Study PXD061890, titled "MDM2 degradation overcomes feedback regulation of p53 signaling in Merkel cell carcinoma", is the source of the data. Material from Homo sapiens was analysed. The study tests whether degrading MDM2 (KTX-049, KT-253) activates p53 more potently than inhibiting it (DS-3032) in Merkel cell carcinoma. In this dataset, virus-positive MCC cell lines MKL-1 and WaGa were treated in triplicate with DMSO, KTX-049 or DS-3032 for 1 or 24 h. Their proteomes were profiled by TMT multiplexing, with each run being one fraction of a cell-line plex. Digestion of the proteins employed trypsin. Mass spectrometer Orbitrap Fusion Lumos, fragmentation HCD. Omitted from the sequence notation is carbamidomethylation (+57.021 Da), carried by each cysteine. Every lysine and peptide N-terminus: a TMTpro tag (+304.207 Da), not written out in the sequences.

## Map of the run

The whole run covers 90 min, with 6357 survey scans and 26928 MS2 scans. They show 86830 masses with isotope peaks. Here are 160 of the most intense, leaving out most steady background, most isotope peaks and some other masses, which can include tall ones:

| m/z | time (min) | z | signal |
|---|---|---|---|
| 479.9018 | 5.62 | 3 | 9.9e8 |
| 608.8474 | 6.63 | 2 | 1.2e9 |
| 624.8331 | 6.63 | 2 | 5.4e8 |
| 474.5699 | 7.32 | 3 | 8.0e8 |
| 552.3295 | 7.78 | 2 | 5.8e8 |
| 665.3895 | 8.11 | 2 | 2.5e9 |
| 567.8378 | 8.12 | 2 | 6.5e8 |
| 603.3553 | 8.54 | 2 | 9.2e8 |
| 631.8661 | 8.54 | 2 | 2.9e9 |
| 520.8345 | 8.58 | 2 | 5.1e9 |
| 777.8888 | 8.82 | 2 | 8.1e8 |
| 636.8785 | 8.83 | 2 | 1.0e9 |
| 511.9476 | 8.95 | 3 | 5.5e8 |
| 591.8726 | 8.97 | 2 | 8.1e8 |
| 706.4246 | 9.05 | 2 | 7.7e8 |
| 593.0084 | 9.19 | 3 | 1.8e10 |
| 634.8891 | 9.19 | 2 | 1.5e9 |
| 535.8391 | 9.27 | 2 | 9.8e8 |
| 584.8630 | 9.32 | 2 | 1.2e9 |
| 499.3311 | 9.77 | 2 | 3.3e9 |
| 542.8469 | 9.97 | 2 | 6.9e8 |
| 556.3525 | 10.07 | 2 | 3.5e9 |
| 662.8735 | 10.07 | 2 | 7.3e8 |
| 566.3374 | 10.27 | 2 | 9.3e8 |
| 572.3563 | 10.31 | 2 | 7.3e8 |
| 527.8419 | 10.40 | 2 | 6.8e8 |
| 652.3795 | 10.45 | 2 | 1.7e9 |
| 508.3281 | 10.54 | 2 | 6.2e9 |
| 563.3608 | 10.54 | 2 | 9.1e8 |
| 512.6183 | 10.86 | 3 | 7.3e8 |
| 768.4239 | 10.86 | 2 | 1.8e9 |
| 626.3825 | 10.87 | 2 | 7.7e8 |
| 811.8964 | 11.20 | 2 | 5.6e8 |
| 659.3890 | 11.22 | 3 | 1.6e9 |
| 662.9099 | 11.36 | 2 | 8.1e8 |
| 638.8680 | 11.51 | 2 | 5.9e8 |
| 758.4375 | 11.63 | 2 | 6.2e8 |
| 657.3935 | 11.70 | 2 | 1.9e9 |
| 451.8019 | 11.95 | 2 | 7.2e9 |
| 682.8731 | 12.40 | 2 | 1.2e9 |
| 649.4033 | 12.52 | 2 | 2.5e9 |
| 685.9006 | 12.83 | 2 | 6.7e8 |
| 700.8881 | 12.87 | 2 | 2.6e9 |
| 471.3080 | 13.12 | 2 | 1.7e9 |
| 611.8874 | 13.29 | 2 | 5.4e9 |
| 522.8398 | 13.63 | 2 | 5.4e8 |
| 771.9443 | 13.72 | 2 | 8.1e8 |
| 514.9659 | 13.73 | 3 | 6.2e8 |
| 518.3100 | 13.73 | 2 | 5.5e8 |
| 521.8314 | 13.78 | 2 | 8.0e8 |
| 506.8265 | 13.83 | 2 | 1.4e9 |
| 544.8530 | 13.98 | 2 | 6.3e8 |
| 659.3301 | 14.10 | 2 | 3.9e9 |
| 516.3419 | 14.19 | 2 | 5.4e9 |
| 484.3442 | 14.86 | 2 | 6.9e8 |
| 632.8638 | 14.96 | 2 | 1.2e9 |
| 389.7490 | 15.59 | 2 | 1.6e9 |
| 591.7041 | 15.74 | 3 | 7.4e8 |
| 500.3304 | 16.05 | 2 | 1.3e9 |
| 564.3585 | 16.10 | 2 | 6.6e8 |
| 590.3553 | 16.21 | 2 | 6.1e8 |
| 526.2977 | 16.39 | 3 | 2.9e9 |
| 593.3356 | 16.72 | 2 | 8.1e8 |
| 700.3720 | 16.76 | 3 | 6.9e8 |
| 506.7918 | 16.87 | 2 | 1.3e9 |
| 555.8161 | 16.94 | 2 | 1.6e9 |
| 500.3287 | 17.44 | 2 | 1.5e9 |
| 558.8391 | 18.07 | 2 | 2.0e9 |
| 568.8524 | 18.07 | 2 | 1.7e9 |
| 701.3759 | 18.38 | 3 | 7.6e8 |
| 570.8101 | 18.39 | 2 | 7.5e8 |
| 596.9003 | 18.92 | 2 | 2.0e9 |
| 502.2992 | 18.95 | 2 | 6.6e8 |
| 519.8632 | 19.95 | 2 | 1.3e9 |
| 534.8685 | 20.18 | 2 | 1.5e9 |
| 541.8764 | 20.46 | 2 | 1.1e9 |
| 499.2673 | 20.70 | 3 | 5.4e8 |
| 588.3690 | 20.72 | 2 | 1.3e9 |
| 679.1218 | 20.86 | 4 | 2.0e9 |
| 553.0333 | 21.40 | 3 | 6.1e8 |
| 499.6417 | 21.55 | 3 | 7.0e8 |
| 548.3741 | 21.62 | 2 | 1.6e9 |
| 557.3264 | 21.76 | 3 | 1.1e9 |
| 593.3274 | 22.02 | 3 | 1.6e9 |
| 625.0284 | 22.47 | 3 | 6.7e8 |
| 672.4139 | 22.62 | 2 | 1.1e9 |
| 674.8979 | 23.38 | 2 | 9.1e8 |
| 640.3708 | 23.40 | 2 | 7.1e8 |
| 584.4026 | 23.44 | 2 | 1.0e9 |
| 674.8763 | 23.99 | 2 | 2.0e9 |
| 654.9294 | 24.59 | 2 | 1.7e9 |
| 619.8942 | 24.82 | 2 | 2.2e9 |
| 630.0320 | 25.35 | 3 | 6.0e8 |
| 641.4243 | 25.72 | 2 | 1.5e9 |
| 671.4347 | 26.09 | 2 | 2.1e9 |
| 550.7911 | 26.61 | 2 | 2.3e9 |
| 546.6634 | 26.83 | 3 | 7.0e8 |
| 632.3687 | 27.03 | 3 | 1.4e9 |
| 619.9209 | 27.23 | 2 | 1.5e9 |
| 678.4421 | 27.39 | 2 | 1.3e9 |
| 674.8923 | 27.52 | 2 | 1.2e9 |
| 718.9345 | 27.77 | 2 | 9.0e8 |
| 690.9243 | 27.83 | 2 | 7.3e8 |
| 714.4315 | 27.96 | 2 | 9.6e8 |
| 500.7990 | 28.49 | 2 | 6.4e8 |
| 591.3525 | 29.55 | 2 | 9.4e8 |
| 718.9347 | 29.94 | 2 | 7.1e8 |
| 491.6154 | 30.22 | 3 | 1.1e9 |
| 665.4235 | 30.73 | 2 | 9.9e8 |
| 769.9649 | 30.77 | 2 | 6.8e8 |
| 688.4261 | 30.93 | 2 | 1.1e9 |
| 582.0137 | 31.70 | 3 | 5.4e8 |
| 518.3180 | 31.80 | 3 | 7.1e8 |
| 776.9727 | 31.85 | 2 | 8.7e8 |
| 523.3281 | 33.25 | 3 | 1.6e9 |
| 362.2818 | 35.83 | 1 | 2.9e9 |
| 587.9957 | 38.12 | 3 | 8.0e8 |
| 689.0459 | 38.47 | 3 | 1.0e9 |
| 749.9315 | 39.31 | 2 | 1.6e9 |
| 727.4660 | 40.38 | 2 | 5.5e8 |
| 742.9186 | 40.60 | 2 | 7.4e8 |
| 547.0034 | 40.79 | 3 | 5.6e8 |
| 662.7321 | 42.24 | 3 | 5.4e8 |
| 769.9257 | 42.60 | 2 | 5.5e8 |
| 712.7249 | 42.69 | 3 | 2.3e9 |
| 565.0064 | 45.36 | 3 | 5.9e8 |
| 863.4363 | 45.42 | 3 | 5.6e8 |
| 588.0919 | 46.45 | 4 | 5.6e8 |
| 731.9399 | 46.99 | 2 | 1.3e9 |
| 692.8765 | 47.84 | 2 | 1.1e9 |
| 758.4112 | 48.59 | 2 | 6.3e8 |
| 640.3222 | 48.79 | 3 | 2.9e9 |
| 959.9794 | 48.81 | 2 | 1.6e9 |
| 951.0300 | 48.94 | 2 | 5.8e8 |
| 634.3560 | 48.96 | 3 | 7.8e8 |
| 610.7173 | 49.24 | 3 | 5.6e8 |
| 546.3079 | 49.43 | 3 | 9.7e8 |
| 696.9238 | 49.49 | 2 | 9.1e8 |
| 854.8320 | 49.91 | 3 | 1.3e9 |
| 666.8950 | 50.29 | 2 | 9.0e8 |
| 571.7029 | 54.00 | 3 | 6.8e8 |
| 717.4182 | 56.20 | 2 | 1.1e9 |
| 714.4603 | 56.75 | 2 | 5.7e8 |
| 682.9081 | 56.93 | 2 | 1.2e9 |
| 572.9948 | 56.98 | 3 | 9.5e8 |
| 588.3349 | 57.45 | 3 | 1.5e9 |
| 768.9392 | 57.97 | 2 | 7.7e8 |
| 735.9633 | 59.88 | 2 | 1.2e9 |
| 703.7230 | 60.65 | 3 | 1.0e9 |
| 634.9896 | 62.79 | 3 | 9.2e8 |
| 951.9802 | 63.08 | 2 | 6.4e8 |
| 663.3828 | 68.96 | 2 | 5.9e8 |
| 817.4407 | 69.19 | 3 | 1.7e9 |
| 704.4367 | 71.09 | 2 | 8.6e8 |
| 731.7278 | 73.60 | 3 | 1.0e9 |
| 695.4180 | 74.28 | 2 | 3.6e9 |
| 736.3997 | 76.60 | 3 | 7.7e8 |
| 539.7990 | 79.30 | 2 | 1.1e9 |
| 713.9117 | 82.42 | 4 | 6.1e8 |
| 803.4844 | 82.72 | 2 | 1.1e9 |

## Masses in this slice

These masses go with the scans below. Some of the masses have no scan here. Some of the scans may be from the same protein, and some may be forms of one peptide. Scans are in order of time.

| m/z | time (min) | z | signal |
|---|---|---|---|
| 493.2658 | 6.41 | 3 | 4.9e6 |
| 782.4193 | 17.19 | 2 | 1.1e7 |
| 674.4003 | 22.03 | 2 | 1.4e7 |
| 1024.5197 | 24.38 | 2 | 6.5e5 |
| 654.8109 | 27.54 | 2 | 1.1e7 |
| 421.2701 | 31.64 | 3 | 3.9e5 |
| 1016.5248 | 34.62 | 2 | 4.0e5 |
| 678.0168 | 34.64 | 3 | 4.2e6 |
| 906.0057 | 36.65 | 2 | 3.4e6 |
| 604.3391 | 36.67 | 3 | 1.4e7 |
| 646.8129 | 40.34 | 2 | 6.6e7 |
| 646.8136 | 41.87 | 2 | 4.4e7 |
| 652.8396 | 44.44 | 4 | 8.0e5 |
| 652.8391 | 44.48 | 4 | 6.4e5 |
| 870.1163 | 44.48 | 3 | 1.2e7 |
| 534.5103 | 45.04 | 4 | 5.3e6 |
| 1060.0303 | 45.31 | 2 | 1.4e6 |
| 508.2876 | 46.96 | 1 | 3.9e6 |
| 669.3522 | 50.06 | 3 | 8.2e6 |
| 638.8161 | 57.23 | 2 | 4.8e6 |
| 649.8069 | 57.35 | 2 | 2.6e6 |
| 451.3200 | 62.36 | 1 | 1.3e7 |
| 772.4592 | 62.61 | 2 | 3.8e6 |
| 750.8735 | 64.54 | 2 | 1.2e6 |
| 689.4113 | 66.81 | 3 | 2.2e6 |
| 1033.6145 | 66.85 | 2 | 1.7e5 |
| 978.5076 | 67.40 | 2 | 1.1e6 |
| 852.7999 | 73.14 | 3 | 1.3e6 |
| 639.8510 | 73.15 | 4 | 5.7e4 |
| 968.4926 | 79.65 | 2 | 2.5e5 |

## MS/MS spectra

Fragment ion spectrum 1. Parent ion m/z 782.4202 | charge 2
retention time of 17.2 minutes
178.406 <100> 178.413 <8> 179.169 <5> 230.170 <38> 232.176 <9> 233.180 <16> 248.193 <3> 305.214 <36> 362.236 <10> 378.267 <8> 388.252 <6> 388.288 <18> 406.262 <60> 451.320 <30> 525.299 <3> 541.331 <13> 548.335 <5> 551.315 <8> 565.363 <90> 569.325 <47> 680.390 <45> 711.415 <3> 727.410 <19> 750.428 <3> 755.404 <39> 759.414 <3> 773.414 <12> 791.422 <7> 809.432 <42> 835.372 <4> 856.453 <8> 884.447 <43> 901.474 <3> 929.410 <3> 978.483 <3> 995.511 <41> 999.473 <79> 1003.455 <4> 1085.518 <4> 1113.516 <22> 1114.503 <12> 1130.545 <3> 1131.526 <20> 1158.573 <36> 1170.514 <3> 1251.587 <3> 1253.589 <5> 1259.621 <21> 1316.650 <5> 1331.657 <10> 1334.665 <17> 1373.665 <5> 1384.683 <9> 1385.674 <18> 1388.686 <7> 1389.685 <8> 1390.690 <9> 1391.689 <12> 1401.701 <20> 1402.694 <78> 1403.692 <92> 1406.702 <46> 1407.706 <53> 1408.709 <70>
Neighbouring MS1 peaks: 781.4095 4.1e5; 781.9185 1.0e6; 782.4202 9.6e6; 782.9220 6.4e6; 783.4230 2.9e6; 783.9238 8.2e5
Candidate peptides:
- TYWEDNK - 0.99
From: Carboxypeptidase E (CPE, P16870)
Fragment annotation: 305.21: cleaved tag, 378.27: a1, 406.26: b1, 451.32: y1, 541.33: a2, 548.34: y2-17, 551.32: b2-18, 565.36: y2, 569.33: b2, 680.39: y3, 727.41: a3, 755.40: b3, 773.41: parent-18^2, 791.42: y4-18, 809.43: y4, 856.45: a4, 884.45: b4, 978.48: y5-17, 995.51: y5, 999.47: b5, 1085.52: a6, 1113.52: b6, 1158.57: y6

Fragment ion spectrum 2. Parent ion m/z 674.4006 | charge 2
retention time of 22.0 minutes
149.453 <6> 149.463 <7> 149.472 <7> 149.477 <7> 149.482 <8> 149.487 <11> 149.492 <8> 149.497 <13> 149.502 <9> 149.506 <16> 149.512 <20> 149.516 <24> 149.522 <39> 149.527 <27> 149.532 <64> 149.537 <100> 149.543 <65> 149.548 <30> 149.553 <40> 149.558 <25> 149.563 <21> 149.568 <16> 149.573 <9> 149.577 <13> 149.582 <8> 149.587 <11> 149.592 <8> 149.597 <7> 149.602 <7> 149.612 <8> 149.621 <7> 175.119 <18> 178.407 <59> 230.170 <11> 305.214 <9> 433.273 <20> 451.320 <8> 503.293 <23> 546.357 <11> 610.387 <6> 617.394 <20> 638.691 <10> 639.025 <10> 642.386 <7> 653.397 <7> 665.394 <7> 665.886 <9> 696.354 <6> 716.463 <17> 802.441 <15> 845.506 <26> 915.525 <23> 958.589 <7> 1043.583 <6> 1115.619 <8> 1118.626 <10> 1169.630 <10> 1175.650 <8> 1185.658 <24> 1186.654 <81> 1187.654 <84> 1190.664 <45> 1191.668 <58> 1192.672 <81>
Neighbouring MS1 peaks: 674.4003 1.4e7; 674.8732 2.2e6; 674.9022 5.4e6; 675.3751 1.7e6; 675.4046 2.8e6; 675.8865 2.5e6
Candidate peptides:
- QLAVELQSR - 0.90
From: Dachshund homolog 2 (DACH2, Q96NX9)
Fragment annotation: 175.12: y1, 305.21: cleaved tag, 433.27: b1, 503.29: y4, 546.36: b2, 617.39: b3, 665.39: parent-18^2, 665.89: parent-17^2, 716.46: b4, 802.44: y7, 845.51: b5, 915.53: y8, 958.59: b6

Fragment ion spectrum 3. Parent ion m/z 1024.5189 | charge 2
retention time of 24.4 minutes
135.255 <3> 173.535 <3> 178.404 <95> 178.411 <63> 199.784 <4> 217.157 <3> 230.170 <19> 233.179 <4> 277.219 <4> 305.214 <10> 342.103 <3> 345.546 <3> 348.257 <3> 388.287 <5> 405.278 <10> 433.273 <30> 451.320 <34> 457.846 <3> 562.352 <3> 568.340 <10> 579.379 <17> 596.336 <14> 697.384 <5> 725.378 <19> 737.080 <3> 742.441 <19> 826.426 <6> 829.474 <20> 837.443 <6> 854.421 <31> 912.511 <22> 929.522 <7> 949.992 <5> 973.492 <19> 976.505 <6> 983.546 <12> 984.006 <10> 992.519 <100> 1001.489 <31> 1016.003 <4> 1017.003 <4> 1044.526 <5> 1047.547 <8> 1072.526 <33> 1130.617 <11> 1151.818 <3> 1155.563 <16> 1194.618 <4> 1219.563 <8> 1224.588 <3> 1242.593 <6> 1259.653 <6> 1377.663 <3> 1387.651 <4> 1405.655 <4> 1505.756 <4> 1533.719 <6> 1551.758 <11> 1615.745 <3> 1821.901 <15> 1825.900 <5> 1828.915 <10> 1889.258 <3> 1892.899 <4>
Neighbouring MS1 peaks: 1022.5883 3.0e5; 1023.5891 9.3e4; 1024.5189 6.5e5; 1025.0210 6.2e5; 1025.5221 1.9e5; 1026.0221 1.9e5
Candidate peptides:
- QYEEFAM[+15.9949]SYQK - 0.99
From: Regulator of nonsense transcripts 2 (UPF2, Q9HAU5)
Fragment annotation: 305.21: cleaved tag, 405.28: a1, 433.27: b1, 451.32: y1, 562.35: y2-17, 568.34: a2, 579.38: y2, 596.34: b2, 697.38: a3, 725.38: b3, 742.44: y3, 826.43: a4, 829.47: y4, 854.42: b4, 912.51: y5-64, 973.49: a5, 976.51: y5, 983.55: y6-64, 992.52: parent-64^2, 1001.49: b5, 1016.00: parent-17^2, 1044.53: a6, 1047.55: y6, 1072.53: b6, 1130.62: y7-64, 1155.56: b7-64, 1194.62: y7, 1219.56: b7, 1242.59: b8-64, 1259.65: y8-64, 1405.66: b9-64, 1533.72: b10-64, 1551.76: y10-64

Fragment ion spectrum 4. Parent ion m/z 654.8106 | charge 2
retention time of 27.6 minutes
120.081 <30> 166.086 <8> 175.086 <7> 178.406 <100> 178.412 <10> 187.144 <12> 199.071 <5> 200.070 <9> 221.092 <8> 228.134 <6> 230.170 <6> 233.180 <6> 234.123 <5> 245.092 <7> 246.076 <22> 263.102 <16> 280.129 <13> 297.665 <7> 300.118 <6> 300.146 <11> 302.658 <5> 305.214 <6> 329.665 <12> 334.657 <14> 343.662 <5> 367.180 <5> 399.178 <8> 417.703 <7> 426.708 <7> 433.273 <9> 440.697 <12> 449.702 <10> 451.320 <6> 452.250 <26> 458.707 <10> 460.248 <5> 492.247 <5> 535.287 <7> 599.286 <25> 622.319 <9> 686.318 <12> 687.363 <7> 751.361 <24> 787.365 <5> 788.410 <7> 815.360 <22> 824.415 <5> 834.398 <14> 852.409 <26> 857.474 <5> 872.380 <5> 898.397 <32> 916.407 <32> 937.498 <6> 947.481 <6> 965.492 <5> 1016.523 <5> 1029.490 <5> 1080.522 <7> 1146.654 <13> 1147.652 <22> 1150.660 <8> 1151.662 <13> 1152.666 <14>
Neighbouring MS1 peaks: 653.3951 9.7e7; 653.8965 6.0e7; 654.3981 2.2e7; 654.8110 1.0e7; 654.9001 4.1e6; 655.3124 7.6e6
Candidate peptides:
- M[+15.9949]M[+15.9949]SETLNF - 0.99
From: Carboxypeptidase E (CPE, P16870)
Fragment annotation: 120.08: F immonium, 166.09: y1, 263.10: y2-17, 280.13: y2, 305.21: cleaved tag, 452.25: b1, 535.29: b2-64, 599.29: b2, 622.32: b3-64, 686.32: b3, 751.36: b4-64, 787.37: a4, 815.36: b4, 852.41: b5-64, 898.40: b5-18, 916.41: b5, 965.49: b6-64, 1029.49: b6

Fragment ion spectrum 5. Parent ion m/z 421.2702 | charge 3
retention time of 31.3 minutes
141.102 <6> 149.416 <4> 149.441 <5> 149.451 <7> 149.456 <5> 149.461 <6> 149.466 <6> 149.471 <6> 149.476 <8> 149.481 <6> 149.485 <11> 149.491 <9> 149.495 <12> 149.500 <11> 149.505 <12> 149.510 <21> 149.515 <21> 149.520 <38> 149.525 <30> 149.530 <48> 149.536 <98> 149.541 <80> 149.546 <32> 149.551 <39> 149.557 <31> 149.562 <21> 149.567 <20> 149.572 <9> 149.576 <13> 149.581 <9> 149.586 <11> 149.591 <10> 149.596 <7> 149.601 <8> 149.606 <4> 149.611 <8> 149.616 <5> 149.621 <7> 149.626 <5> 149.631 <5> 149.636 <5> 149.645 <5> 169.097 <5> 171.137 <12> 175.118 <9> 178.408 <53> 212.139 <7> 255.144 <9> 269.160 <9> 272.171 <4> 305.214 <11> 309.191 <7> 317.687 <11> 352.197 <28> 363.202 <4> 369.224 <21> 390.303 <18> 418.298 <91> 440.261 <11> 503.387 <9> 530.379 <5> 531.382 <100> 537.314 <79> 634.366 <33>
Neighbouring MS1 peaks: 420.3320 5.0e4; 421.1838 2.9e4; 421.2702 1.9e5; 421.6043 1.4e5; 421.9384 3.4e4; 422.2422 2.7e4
Candidate peptides:
- LLPPPAPPR - 0.99
From: Pleckstrin homology domain-containing family H member 3 (PLEKHH3, Q7Z736)
Fragment annotation: 175.12: y1, 255.14: y2-17, 269.16: y5^2, 272.17: y2, 305.21: cleaved tag, 317.69: y6^2, 352.20: y3-17, 363.20: int(PPPA), 369.22: y3, 390.30: a1, 418.30: b1, 440.26: y4, 503.39: a2, 531.38: b2, 537.31: y5, 634.37: y6

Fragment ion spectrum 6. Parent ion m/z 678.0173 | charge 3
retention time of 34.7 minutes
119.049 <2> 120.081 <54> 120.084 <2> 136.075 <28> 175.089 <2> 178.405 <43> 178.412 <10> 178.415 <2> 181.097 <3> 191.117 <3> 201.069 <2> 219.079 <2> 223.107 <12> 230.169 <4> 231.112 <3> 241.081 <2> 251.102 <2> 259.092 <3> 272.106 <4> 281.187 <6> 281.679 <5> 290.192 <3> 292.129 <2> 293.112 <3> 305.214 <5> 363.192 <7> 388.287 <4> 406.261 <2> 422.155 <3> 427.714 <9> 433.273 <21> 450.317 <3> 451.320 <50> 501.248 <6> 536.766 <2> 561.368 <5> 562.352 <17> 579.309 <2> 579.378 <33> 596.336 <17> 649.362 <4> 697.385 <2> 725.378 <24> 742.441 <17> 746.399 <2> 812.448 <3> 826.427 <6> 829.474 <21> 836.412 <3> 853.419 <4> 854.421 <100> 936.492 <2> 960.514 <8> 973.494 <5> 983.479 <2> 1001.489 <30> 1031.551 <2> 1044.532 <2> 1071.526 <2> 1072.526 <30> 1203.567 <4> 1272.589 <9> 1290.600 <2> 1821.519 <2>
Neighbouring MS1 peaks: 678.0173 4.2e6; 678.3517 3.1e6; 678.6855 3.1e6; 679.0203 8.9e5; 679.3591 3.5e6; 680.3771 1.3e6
Compared with scan 3, the neutral mass is about 15.99 Da lighter. Shared peaks include scan 3's b3, b4, b5, b6, y1, y2, y3 and y4. Shifted by that mass: that scan's b7 to 1203.57, y5 to 960.51, y6 to 1031.55.
Candidate peptides:
- QYEEFAMSYQK - 0.99
From: Regulator of nonsense transcripts 2 (UPF2, Q9HAU5)
Fragment annotation: 120.08: F immonium, 136.08: Y immonium, 201.07: int(MS-18), 219.08: int(MS), 223.11: int(SY-28), 241.08: int(EE-18), 251.10: int(SY), 259.09: int(EE), 281.68: y2-17^2, 290.19: y2^2, 292.13: int(YQ), 293.11: int(YE), 305.21: cleaved tag, 422.16: int(YEE), 433.27: b1, 451.32: y1, 561.37: y2-18, 562.35: y2-17, 579.31: b2-17, 579.38: y2, 596.34: b2, 697.39: a3, 725.38: b3, 742.44: y3, 812.45: y4-17, 826.43: a4, 829.47: y4, 836.41: b4-18, 854.42: b4, 960.51: y5, 973.49: a5, 983.48: b5-18, 1001.49: b5, 1031.55: y6, 1044.53: a6, 1072.53: b6, 1203.57: b7, 1272.59: b8-18, 1290.60: b8

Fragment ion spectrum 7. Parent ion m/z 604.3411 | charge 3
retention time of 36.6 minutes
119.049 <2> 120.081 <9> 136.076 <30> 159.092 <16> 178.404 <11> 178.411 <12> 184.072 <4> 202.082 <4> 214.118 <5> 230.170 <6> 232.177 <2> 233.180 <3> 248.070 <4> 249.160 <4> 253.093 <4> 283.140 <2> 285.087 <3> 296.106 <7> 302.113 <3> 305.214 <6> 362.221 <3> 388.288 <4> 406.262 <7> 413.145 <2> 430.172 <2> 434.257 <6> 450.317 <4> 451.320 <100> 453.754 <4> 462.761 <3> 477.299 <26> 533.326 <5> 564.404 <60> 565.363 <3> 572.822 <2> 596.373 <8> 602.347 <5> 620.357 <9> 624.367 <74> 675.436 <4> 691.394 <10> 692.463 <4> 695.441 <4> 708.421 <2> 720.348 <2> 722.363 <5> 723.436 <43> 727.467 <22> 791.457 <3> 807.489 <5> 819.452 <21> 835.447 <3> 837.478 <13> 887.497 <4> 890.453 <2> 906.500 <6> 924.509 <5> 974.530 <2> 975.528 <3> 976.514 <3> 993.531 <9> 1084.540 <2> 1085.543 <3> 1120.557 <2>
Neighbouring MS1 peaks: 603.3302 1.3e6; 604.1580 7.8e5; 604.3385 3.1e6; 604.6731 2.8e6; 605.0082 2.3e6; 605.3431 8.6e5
Candidate peptides:
- TAFVNSCYIK - 0.99
From: Large ribosomal subunit protein mL44 (MRPL44, Q9H9J2)
Fragment annotation: 120.08: F immonium, 136.08: Y immonium, 184.07: int(NS-18), 202.08: int(NS), 214.12: int(VN), 248.07: int(SC), 305.21: cleaved tag, 406.26: b1, 451.32: y1, 477.30: b2, 564.40: y2, 596.37: a3, 624.37: b3, 695.44: a4, 723.44: b4, 727.47: y3, 837.48: b5, 887.50: y4, 906.50: b6-18, 924.51: b6, 974.53: y5, 1084.54: b7, 1085.54: b7 iso1
Probably mixed in: EVSAQWDQLK [z=3] - 533.33: b2, 620.36: b3, 691.39: b4, 692.46: y3, 807.49: y4, 819.45: b5, 1120.56: b7

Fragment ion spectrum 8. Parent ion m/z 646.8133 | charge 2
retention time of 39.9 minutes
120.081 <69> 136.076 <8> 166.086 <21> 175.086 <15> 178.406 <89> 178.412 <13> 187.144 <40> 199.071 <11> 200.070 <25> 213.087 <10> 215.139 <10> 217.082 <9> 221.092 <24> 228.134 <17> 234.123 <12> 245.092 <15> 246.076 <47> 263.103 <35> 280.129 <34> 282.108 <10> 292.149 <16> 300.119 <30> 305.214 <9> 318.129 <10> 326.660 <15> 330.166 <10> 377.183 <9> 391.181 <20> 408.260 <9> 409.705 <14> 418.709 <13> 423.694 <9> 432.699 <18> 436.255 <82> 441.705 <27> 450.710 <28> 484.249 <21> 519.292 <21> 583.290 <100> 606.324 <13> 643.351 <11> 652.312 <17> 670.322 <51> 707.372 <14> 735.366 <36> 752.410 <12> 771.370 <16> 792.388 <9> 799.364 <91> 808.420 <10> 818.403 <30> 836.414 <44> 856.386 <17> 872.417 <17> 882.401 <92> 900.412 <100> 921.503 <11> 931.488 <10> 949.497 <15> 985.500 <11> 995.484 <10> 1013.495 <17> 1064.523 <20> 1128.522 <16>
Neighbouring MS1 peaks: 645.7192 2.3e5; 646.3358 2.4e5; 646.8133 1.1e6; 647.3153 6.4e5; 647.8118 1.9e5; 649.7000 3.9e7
Compared with scan 4, the neutral mass is about 15.99 Da lighter. Shared peaks include scan 4's y1 and y2. Moved by the same mass: scan 4's b1 to 436.26, b2 to 583.29, b3 to 670.32, b4 to 799.36, b5 to 900.41.
Candidate peptides:
- MM[+15.9949]SETLNF - 0.98
From: Carboxypeptidase E (CPE, P16870)
Fragment annotation: 120.08: F immonium, 166.09: y1, 187.14: int(TL-28), 199.07: int(SE-18), 215.14: int(TL), 217.08: int(SE), 228.13: int(LN), 263.10: y2-17, 280.13: y2, 300.12: int(SET-18), 305.21: cleaved tag, 318.13: int(SET), 408.26: a1, 436.26: b1, 519.29: b2-64, 583.29: b2, 606.32: b3-64, 652.31: b3-18, 670.32: b3, 735.37: b4-64, 771.37: a4, 799.36: b4, 836.41: b5-64, 872.42: a5, 882.40: b5-18, 900.41: b5, 949.50: b6-64, 985.50: a6, 995.48: b6-18, 1013.50: b6

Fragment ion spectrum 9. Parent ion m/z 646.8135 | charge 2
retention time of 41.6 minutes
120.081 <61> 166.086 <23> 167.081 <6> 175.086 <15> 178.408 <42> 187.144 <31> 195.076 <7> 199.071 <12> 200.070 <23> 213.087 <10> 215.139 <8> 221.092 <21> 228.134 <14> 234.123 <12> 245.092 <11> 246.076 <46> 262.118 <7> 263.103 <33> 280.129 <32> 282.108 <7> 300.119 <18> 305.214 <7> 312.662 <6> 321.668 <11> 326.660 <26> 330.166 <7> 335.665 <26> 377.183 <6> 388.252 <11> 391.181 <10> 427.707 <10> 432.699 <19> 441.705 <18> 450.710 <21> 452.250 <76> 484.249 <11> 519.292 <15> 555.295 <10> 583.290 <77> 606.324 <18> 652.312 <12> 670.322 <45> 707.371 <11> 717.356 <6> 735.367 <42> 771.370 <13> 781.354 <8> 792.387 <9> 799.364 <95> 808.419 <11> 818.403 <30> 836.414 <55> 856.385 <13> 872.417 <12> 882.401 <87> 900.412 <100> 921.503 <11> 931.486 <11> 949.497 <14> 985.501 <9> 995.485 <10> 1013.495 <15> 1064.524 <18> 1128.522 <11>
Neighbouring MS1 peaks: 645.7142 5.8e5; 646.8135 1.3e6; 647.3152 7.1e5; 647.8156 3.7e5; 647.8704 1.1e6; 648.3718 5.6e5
The same precursor as scan 8, but 2 min later. A modification may sit on another residue here, which would move the fragments between the two sites. Shared peaks include that scan's b2, b3, b4, b5, b6, y1 and y2.
Candidate peptides:
- M[+15.9949]MSETLNF - 0.95
From: Carboxypeptidase E (CPE, P16870)
Fragment annotation: 120.08: F immonium, 166.09: y1, 187.14: int(TL-28), 215.14: int(TL), 228.13: int(LN), 262.12: y2-18, 263.10: y2-17, 280.13: y2, 305.21: cleaved tag, 452.25: b1, 519.29: b2-64, 555.30: a2, 583.29: b2, 606.32: b3-64, 652.31: b3-18, 670.32: b3, 735.37: b4-64, 771.37: a4, 781.35: b4-18, 799.36: b4, 836.41: b5-64, 872.42: a5, 882.40: b5-18, 900.41: b5, 949.50: b6-64, 985.50: a6, 995.49: b6-18, 1013.50: b6

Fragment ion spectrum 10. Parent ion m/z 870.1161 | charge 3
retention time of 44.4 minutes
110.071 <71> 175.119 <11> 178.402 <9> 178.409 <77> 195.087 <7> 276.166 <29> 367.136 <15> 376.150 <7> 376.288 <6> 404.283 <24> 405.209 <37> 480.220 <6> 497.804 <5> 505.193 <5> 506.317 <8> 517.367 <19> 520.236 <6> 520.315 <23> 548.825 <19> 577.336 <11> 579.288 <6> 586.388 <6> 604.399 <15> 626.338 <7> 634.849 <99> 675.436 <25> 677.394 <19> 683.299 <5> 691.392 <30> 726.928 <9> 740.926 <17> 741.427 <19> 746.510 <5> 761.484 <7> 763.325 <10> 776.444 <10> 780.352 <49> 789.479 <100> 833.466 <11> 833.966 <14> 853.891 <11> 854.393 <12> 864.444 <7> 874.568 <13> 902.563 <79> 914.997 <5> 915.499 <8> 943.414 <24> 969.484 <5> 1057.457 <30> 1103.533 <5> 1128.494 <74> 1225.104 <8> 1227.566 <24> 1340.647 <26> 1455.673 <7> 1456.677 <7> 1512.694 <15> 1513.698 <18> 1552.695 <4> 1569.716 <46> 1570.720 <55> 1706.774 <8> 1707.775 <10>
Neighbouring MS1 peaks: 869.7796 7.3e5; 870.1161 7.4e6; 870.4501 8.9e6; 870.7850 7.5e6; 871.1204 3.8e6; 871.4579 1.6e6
Candidate peptides:
- VLSANLHGGDLVANYPYDETR - 0.99
From: Carboxypeptidase E (CPE, P16870)
Fragment annotation: 110.07: H immonium, 175.12: y1, 195.09: int(HG), 276.17: y2, 367.14: int(HGGD), 376.15: int(PYD), 376.29: a1, 404.28: b1, 405.21: y3, 505.19: int(PYDE), 517.37: b2, 520.24: y4, 520.32: b7^2, 548.83: b8^2, 577.34: b9^2, 586.39: b3-18, 604.40: b3, 626.34: b10-17^2, 634.85: b10^2, 675.44: b4, 683.30: y5, 691.39: b11^2, 740.93: b12^2, 741.43: b12^2 iso1, 761.48: a5, 763.33: y6-17, 776.44: b13^2, 780.35: y6, 789.48: b5, 833.47: b14^2, 833.97: b14^2 iso1, 853.89: y15^2, 854.39: y15^2 iso1, 864.44: parent-17^3, 874.57: a6, 902.56: b6, 915.00: b15^2, 915.50: b15^2 iso1, 943.41: y7, 1057.46: y8, 1128.49: y9, 1227.57: y10, 1340.65: y11, 1455.67: y12, 1456.68: y12 iso1, 1512.69: y13, 1513.70: y13 iso1, 1552.70: y14-17, 1569.72: y14, 1570.72: y14 iso1, 1706.77: y15, 1707.78: y15 iso1

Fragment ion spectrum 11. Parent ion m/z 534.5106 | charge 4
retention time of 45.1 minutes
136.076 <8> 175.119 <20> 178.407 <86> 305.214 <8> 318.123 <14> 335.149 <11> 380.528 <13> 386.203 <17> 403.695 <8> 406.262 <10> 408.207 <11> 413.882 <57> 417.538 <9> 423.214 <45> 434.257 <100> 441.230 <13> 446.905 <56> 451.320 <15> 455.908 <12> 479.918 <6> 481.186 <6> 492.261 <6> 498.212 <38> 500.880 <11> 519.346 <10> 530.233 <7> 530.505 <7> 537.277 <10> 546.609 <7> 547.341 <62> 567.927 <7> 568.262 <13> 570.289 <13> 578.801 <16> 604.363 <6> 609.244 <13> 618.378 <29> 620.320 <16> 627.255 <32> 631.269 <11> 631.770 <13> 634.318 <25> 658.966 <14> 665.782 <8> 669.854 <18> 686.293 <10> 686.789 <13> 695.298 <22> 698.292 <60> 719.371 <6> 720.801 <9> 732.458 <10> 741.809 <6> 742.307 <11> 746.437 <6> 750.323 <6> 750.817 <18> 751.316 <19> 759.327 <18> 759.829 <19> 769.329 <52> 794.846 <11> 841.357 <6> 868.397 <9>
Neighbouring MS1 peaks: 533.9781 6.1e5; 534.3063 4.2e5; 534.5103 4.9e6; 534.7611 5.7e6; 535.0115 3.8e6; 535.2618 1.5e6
Candidate peptides: not identified

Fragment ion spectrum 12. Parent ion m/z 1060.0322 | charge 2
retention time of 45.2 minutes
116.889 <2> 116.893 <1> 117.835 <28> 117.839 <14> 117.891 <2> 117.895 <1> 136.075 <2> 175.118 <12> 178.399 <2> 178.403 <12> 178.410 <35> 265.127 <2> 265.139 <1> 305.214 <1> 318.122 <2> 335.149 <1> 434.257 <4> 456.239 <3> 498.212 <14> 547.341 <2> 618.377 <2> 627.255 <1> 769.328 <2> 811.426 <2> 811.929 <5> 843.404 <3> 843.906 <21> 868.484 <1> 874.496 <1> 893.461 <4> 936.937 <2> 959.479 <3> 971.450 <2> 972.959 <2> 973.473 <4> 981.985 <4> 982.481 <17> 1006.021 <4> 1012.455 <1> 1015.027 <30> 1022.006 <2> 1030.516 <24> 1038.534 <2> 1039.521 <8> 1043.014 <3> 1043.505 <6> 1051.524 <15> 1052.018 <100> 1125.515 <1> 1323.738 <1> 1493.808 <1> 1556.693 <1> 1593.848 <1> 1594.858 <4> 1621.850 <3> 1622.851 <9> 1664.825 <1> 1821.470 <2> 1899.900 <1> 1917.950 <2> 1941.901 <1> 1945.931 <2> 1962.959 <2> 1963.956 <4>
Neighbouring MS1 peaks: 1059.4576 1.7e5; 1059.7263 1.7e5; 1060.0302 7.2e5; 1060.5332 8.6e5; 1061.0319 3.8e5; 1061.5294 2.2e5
Candidate peptides: not identified

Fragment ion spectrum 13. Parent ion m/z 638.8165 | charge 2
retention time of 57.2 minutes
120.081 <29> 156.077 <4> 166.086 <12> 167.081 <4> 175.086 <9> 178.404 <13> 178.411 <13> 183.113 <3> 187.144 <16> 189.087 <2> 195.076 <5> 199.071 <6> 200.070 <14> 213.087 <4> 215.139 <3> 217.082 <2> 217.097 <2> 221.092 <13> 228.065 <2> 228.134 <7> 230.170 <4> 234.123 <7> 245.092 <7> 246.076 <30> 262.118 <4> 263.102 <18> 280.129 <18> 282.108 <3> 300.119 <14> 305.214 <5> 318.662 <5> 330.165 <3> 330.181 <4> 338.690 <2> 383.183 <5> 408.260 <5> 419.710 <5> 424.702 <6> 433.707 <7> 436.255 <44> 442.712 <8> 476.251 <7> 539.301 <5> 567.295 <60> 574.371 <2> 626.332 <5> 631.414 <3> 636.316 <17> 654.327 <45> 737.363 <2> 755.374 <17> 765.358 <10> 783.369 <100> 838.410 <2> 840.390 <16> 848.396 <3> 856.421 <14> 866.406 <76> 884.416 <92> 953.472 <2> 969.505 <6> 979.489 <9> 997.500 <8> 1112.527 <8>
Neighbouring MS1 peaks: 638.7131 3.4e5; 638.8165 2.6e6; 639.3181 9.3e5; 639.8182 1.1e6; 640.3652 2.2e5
Relative to scan 8, this peptide measures about 15.99 Da lighter. Recurring here: that scan's b1, y1 and y2. Moved by the same mass: scan 8's b2 to 567.30, b3 to 654.33, b4 to 783.37, b5 to 884.42, b6 to 997.50.
Candidate peptides:
- MMSETLNF - 0.99
From: Carboxypeptidase E (CPE, P16870)
Fragment annotation: 120.08: F immonium, 166.09: y1, 187.14: int(TL-28), 189.09: int(SE-28), 199.07: int(SE-18), 215.14: int(TL), 217.08: int(SE), 228.13: int(LN), 262.12: y2-18, 263.10: y2-17, 280.13: y2, 305.21: cleaved tag, 408.26: a1, 436.26: b1, 476.25: y4-18, 539.30: a2, 567.30: b2, 626.33: a3, 636.32: b3-18, 654.33: b3, 755.37: a4, 765.36: b4-18, 783.37: b4, 856.42: a5, 866.41: b5-18, 884.42: b5, 969.51: a6, 979.49: b6-18, 997.50: b6

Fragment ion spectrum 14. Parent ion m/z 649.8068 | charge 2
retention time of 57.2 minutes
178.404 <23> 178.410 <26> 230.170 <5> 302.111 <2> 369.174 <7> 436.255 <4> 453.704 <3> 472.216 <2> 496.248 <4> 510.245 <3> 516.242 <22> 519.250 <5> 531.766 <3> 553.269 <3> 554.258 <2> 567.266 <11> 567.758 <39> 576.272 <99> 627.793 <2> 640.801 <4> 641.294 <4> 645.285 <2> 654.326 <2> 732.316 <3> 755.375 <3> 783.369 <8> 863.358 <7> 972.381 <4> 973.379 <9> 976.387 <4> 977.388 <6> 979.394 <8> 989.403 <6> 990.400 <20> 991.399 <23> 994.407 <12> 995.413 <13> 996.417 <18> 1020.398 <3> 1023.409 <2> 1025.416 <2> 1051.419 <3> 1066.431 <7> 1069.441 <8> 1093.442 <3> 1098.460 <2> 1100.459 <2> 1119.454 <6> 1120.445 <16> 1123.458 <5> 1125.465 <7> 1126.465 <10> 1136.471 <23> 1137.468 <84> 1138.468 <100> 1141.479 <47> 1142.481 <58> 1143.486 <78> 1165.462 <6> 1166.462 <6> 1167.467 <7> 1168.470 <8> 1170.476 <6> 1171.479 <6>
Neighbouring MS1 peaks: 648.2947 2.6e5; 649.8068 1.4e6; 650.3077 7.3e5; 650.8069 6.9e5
Candidate peptides: no confident match

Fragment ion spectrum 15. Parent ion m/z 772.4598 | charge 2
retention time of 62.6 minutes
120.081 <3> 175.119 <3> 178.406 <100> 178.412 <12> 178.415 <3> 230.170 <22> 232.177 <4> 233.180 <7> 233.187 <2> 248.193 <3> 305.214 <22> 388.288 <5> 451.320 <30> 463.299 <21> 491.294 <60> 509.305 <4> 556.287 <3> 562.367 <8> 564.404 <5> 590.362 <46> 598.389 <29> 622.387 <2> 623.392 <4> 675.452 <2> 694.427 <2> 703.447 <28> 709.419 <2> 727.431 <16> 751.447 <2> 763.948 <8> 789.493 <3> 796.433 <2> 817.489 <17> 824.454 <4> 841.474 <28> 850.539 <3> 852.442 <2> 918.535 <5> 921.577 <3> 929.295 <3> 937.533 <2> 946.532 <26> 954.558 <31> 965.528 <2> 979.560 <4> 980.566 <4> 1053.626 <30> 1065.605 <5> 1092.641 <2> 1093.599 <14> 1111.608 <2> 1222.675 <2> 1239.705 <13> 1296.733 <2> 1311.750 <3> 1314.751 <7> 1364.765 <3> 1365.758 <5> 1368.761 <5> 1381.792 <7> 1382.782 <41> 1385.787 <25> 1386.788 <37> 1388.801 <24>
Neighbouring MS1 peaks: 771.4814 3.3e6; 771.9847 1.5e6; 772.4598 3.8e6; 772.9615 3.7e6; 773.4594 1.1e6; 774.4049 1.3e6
Candidate peptides:
- WVLNEFK - 0.99
From: Probable ATP-dependent RNA helicase DDX5 (DDX5, P17844)
Fragment annotation: 120.08: F immonium, 305.21: cleaved tag, 451.32: y1, 463.30: a1, 491.29: b1, 562.37: a2, 590.36: b2, 598.39: y2, 675.45: a3, 703.45: b3, 709.42: y3-18, 727.43: y3, 763.95: parent-17^2, 789.49: a4, 817.49: b4, 824.45: y4-17, 841.47: y4, 918.54: a5, 937.53: y5-17, 946.53: b5, 954.56: y5, 1053.63: y6, 1065.61: a6, 1093.60: b6

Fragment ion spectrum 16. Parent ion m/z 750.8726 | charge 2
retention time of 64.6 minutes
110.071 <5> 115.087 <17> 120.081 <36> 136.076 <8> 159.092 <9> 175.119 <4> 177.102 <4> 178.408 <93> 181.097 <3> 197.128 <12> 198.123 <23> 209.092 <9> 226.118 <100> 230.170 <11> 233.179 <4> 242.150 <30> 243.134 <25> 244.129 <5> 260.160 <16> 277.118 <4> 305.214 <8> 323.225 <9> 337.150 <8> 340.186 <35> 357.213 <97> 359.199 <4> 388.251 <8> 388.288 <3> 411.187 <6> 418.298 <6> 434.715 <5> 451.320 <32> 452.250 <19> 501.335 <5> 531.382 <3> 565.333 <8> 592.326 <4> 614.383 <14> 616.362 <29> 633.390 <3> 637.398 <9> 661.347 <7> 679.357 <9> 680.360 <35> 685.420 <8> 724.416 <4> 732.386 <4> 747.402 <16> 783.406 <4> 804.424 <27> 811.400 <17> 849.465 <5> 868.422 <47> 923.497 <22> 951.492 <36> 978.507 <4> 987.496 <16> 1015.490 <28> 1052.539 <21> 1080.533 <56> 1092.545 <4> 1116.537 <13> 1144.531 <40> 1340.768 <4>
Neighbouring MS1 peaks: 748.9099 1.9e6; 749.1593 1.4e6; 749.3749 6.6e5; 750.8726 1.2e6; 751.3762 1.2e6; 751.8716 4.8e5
Candidate peptides:
- M[+15.9949]LDMGFEPQI - 0.99
From: Probable ATP-dependent RNA helicase DDX5 (DDX5, P17844) (or a close relative)
Fragment annotation: 120.08: F immonium, 242.15: y2-18, 243.13: y2-17, 260.16: y2, 305.21: cleaved tag, 340.19: y3-17, 357.21: y3, 452.25: b1, 501.34: b2-64, 565.33: b2, 616.36: b3-64, 680.36: b3, 747.40: b4-64, 783.41: a4, 804.42: b5-64, 811.40: b4, 868.42: b5, 951.49: b6-64, 987.50: a6, 1015.49: b6, 1080.53: b7-64, 1116.54: a7, 1144.53: b7

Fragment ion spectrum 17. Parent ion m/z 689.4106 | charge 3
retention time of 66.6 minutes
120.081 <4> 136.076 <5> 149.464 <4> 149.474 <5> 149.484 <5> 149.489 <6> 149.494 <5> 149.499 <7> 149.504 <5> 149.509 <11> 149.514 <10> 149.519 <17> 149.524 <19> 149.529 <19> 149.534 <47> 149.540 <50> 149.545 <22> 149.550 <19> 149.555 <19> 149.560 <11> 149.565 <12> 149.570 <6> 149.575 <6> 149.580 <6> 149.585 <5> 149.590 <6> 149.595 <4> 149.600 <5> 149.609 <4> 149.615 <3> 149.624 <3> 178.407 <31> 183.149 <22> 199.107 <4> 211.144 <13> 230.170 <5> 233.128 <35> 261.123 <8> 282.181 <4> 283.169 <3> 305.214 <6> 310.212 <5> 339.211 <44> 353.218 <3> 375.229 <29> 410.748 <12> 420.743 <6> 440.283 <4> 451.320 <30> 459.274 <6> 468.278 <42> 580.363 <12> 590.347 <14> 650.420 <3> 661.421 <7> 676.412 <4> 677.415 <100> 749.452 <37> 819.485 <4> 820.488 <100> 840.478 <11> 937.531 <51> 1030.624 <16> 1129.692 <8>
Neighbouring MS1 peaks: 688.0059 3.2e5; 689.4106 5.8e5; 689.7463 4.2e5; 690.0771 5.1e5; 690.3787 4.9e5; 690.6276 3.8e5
Candidate peptides:
- YPIAAPLVPYPEK - 0.99
From: Zinc finger protein 597 (ZNF597, Q96LX8)
Fragment annotation: 136.08: Y immonium, 183.15: int(PI-28), 211.14: int(PI), 233.13: int(PY-28), 261.12: int(PY), 282.18: int(PIA), 305.21: cleaved tag, 310.21: int(PLV), 339.21: y3^2, 353.22: int(PIAA), 420.74: y4^2, 440.28: a1, 451.32: y1, 468.28: b1, 580.36: y2, 650.42: a3, 677.42: y3, 749.45: b4, 820.49: b5, 840.48: y4, 937.53: y5, 1030.62: b7, 1129.69: b8

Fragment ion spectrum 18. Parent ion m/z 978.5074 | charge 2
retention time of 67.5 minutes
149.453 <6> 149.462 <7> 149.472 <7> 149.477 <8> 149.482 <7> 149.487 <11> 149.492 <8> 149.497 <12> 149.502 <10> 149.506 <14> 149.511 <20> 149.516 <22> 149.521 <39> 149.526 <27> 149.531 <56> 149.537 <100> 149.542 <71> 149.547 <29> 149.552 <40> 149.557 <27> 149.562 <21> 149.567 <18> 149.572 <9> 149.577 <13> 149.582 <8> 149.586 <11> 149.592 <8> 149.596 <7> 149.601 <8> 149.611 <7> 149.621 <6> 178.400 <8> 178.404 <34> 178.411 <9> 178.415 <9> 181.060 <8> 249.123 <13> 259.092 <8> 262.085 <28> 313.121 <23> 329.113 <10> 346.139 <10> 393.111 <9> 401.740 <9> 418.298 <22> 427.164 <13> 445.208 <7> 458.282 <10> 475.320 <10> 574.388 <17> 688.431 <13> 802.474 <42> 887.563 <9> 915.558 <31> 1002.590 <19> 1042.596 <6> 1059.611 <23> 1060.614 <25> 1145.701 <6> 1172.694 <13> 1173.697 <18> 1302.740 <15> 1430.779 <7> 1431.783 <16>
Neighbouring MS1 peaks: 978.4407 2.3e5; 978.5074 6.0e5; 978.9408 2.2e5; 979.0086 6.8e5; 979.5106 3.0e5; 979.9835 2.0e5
Candidate peptides:
- LGVNNISGIEEVNM[+15.9949]F - 0.99
From: Transcription factor BTF3 (BTF3, P20290)
Fragment annotation: 249.12: y2-64, 313.12: y2, 418.30: b1, 427.16: y3, 475.32: b2, 574.39: b3, 688.43: b4, 802.47: b5, 887.56: a6, 915.56: b6, 1002.59: b7, 1059.61: b8, 1060.61: b8 iso1, 1172.69: b9, 1173.70: b9 iso1, 1430.78: b11

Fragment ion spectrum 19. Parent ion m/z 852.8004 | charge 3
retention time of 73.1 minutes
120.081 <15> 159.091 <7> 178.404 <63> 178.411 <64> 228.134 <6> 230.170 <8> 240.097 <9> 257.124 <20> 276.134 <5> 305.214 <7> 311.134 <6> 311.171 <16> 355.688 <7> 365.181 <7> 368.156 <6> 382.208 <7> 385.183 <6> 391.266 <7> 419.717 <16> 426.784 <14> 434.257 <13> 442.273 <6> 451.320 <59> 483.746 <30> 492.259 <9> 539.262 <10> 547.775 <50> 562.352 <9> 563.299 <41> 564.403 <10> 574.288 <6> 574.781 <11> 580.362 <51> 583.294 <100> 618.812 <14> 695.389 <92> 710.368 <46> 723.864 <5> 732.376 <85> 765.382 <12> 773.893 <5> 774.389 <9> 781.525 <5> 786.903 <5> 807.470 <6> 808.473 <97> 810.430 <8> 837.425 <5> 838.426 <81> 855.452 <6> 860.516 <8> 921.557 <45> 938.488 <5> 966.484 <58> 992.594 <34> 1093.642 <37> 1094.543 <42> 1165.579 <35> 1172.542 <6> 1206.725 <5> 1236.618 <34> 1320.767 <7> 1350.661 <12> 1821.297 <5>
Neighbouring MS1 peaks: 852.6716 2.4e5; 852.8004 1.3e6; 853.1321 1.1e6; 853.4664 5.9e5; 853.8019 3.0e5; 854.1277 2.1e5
Candidate peptides:
- EEFQQQAANLTAIIDEK - 0.99
From: Golgin subfamily A member 1 (GOLGA1, Q92805)
Fragment annotation: 120.08: F immonium, 228.13: int(NL), 257.12: int(QQ), 276.13: int(FQ), 305.21: cleaved tag, 385.18: int(QQQ), 434.26: b1, 451.32: y1, 562.35: y2-18, 563.30: b2, 580.36: y2, 695.39: y3, 710.37: b3, 808.47: y4, 810.43: a4, 838.43: b4, 921.56: y5, 938.49: a5, 966.48: b5, 992.59: y6, 1093.64: y7, 1094.54: b6, 1165.58: b7, 1206.73: y8, 1236.62: b8, 1320.77: y9, 1350.66: b9

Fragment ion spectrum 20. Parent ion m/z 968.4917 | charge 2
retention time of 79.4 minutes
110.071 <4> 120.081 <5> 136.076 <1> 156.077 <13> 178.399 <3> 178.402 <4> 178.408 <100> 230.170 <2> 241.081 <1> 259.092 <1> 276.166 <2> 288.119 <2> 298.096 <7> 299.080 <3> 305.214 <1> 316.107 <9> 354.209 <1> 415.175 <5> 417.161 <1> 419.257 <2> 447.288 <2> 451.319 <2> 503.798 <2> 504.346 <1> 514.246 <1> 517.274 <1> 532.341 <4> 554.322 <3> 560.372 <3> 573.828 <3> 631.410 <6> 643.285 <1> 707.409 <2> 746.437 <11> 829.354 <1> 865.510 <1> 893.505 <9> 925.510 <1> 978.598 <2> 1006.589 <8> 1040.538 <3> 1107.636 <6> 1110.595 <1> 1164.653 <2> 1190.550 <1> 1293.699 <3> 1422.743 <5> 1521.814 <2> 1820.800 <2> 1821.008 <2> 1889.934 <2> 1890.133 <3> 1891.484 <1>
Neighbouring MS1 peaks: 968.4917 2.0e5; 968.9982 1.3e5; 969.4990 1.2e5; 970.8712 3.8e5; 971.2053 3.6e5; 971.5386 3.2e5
Candidate peptides:
- NLVDFLTGEEVVCH - 0.99
From: Large ribosomal subunit protein mL44 (MRPL44, Q9H9J2)
Fragment annotation: 110.07: H immonium, 120.08: F immonium, 156.08: y1, 288.12: int(TGE), 298.10: y2-18, 305.21: cleaved tag, 316.11: y2, 415.18: y3, 417.16: int(TGEE), 419.26: b1, 504.35: a2, 514.25: y4, 532.34: b2, 631.41: b3, 643.29: y5, 746.44: b4, 829.35: y7, 865.51: a5, 893.51: b5, 978.60: a6, 1006.59: b6, 1107.64: b7, 1164.65: b8, 1190.55: y10, 1293.70: b9, 1422.74: b10, 1521.81: b11

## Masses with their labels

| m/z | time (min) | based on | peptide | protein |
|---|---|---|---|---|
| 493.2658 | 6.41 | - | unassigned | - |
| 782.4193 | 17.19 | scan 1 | TYWEDNK | CPE |
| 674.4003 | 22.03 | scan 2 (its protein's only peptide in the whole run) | QLAVELQSR | DACH2 (rests on one peptide) |
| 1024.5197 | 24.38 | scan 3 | QYEEFAM[+15.9949]SYQK | UPF2 |
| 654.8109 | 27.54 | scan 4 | M[+15.9949]M[+15.9949]SETLNF | CPE |
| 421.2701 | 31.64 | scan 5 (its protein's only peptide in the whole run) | LLPPPAPPR | PLEKHH3 (rests on one peptide) |
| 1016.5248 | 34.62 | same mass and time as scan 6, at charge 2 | QYEEFAMSYQK | UPF2 |
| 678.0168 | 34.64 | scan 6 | QYEEFAMSYQK | UPF2 |
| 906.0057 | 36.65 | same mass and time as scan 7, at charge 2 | TAFVNSCYIK | MRPL44 |
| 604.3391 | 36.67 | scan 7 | TAFVNSCYIK | MRPL44 |
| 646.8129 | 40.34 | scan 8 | MM[+15.9949]SETLNF | CPE |
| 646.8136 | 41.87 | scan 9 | M[+15.9949]MSETLNF | CPE |
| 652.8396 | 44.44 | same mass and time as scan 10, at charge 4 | VLSANLHGGDLVANYPYDETR | CPE |
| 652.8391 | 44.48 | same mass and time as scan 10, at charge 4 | VLSANLHGGDLVANYPYDETR | CPE |
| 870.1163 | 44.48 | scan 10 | VLSANLHGGDLVANYPYDETR | CPE |
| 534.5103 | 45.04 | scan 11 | unassigned | - |
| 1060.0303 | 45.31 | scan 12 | unassigned | - |
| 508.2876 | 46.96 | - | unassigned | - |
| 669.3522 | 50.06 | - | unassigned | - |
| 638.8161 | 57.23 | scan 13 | MMSETLNF | CPE |
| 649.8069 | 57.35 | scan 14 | unassigned | - |
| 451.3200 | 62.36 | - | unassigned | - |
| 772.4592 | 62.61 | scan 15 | WVLNEFK | DDX5 |
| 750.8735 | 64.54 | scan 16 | M[+15.9949]LDMGFEPQI | DDX5 (or a close relative) |
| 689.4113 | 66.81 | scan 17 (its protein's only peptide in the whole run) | YPIAAPLVPYPEK | ZNF597 (rests on one peptide) |
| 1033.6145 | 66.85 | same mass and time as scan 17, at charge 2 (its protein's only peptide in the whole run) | YPIAAPLVPYPEK | ZNF597 (rests on one peptide) |
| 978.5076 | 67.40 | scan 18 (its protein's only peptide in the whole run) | LGVNNISGIEEVNM[+15.9949]F | BTF3 (rests on one peptide) |
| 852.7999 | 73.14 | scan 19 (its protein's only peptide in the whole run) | EEFQQQAANLTAIIDEK | GOLGA1 (rests on one peptide) |
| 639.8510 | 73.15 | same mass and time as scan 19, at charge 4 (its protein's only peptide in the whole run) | EEFQQQAANLTAIIDEK | GOLGA1 (rests on one peptide) |
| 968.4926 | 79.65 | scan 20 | NLVDFLTGEEVVCH | MRPL44 |

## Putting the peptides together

- Scans 1, 4, 8, 9, 10 and 13: 3 peptides of Carboxypeptidase E (CPE, P16870). These scans cover residues 242-262, 356-362 and 469-476 of its 476 residues.
- Scans 7 and 20: 2 peptides of Large ribosomal subunit protein mL44 (MRPL44, Q9H9J2). These scans cover residues 90-99 and 155-168 of its 332 residues.
- Scans 15 and 16: 2 peptides of Probable ATP-dependent RNA helicase DDX5 (DDX5, P17844). These scans cover residues 253-262 and 382-388 of its 614 residues. 1 of the peptides could also come from a close relative.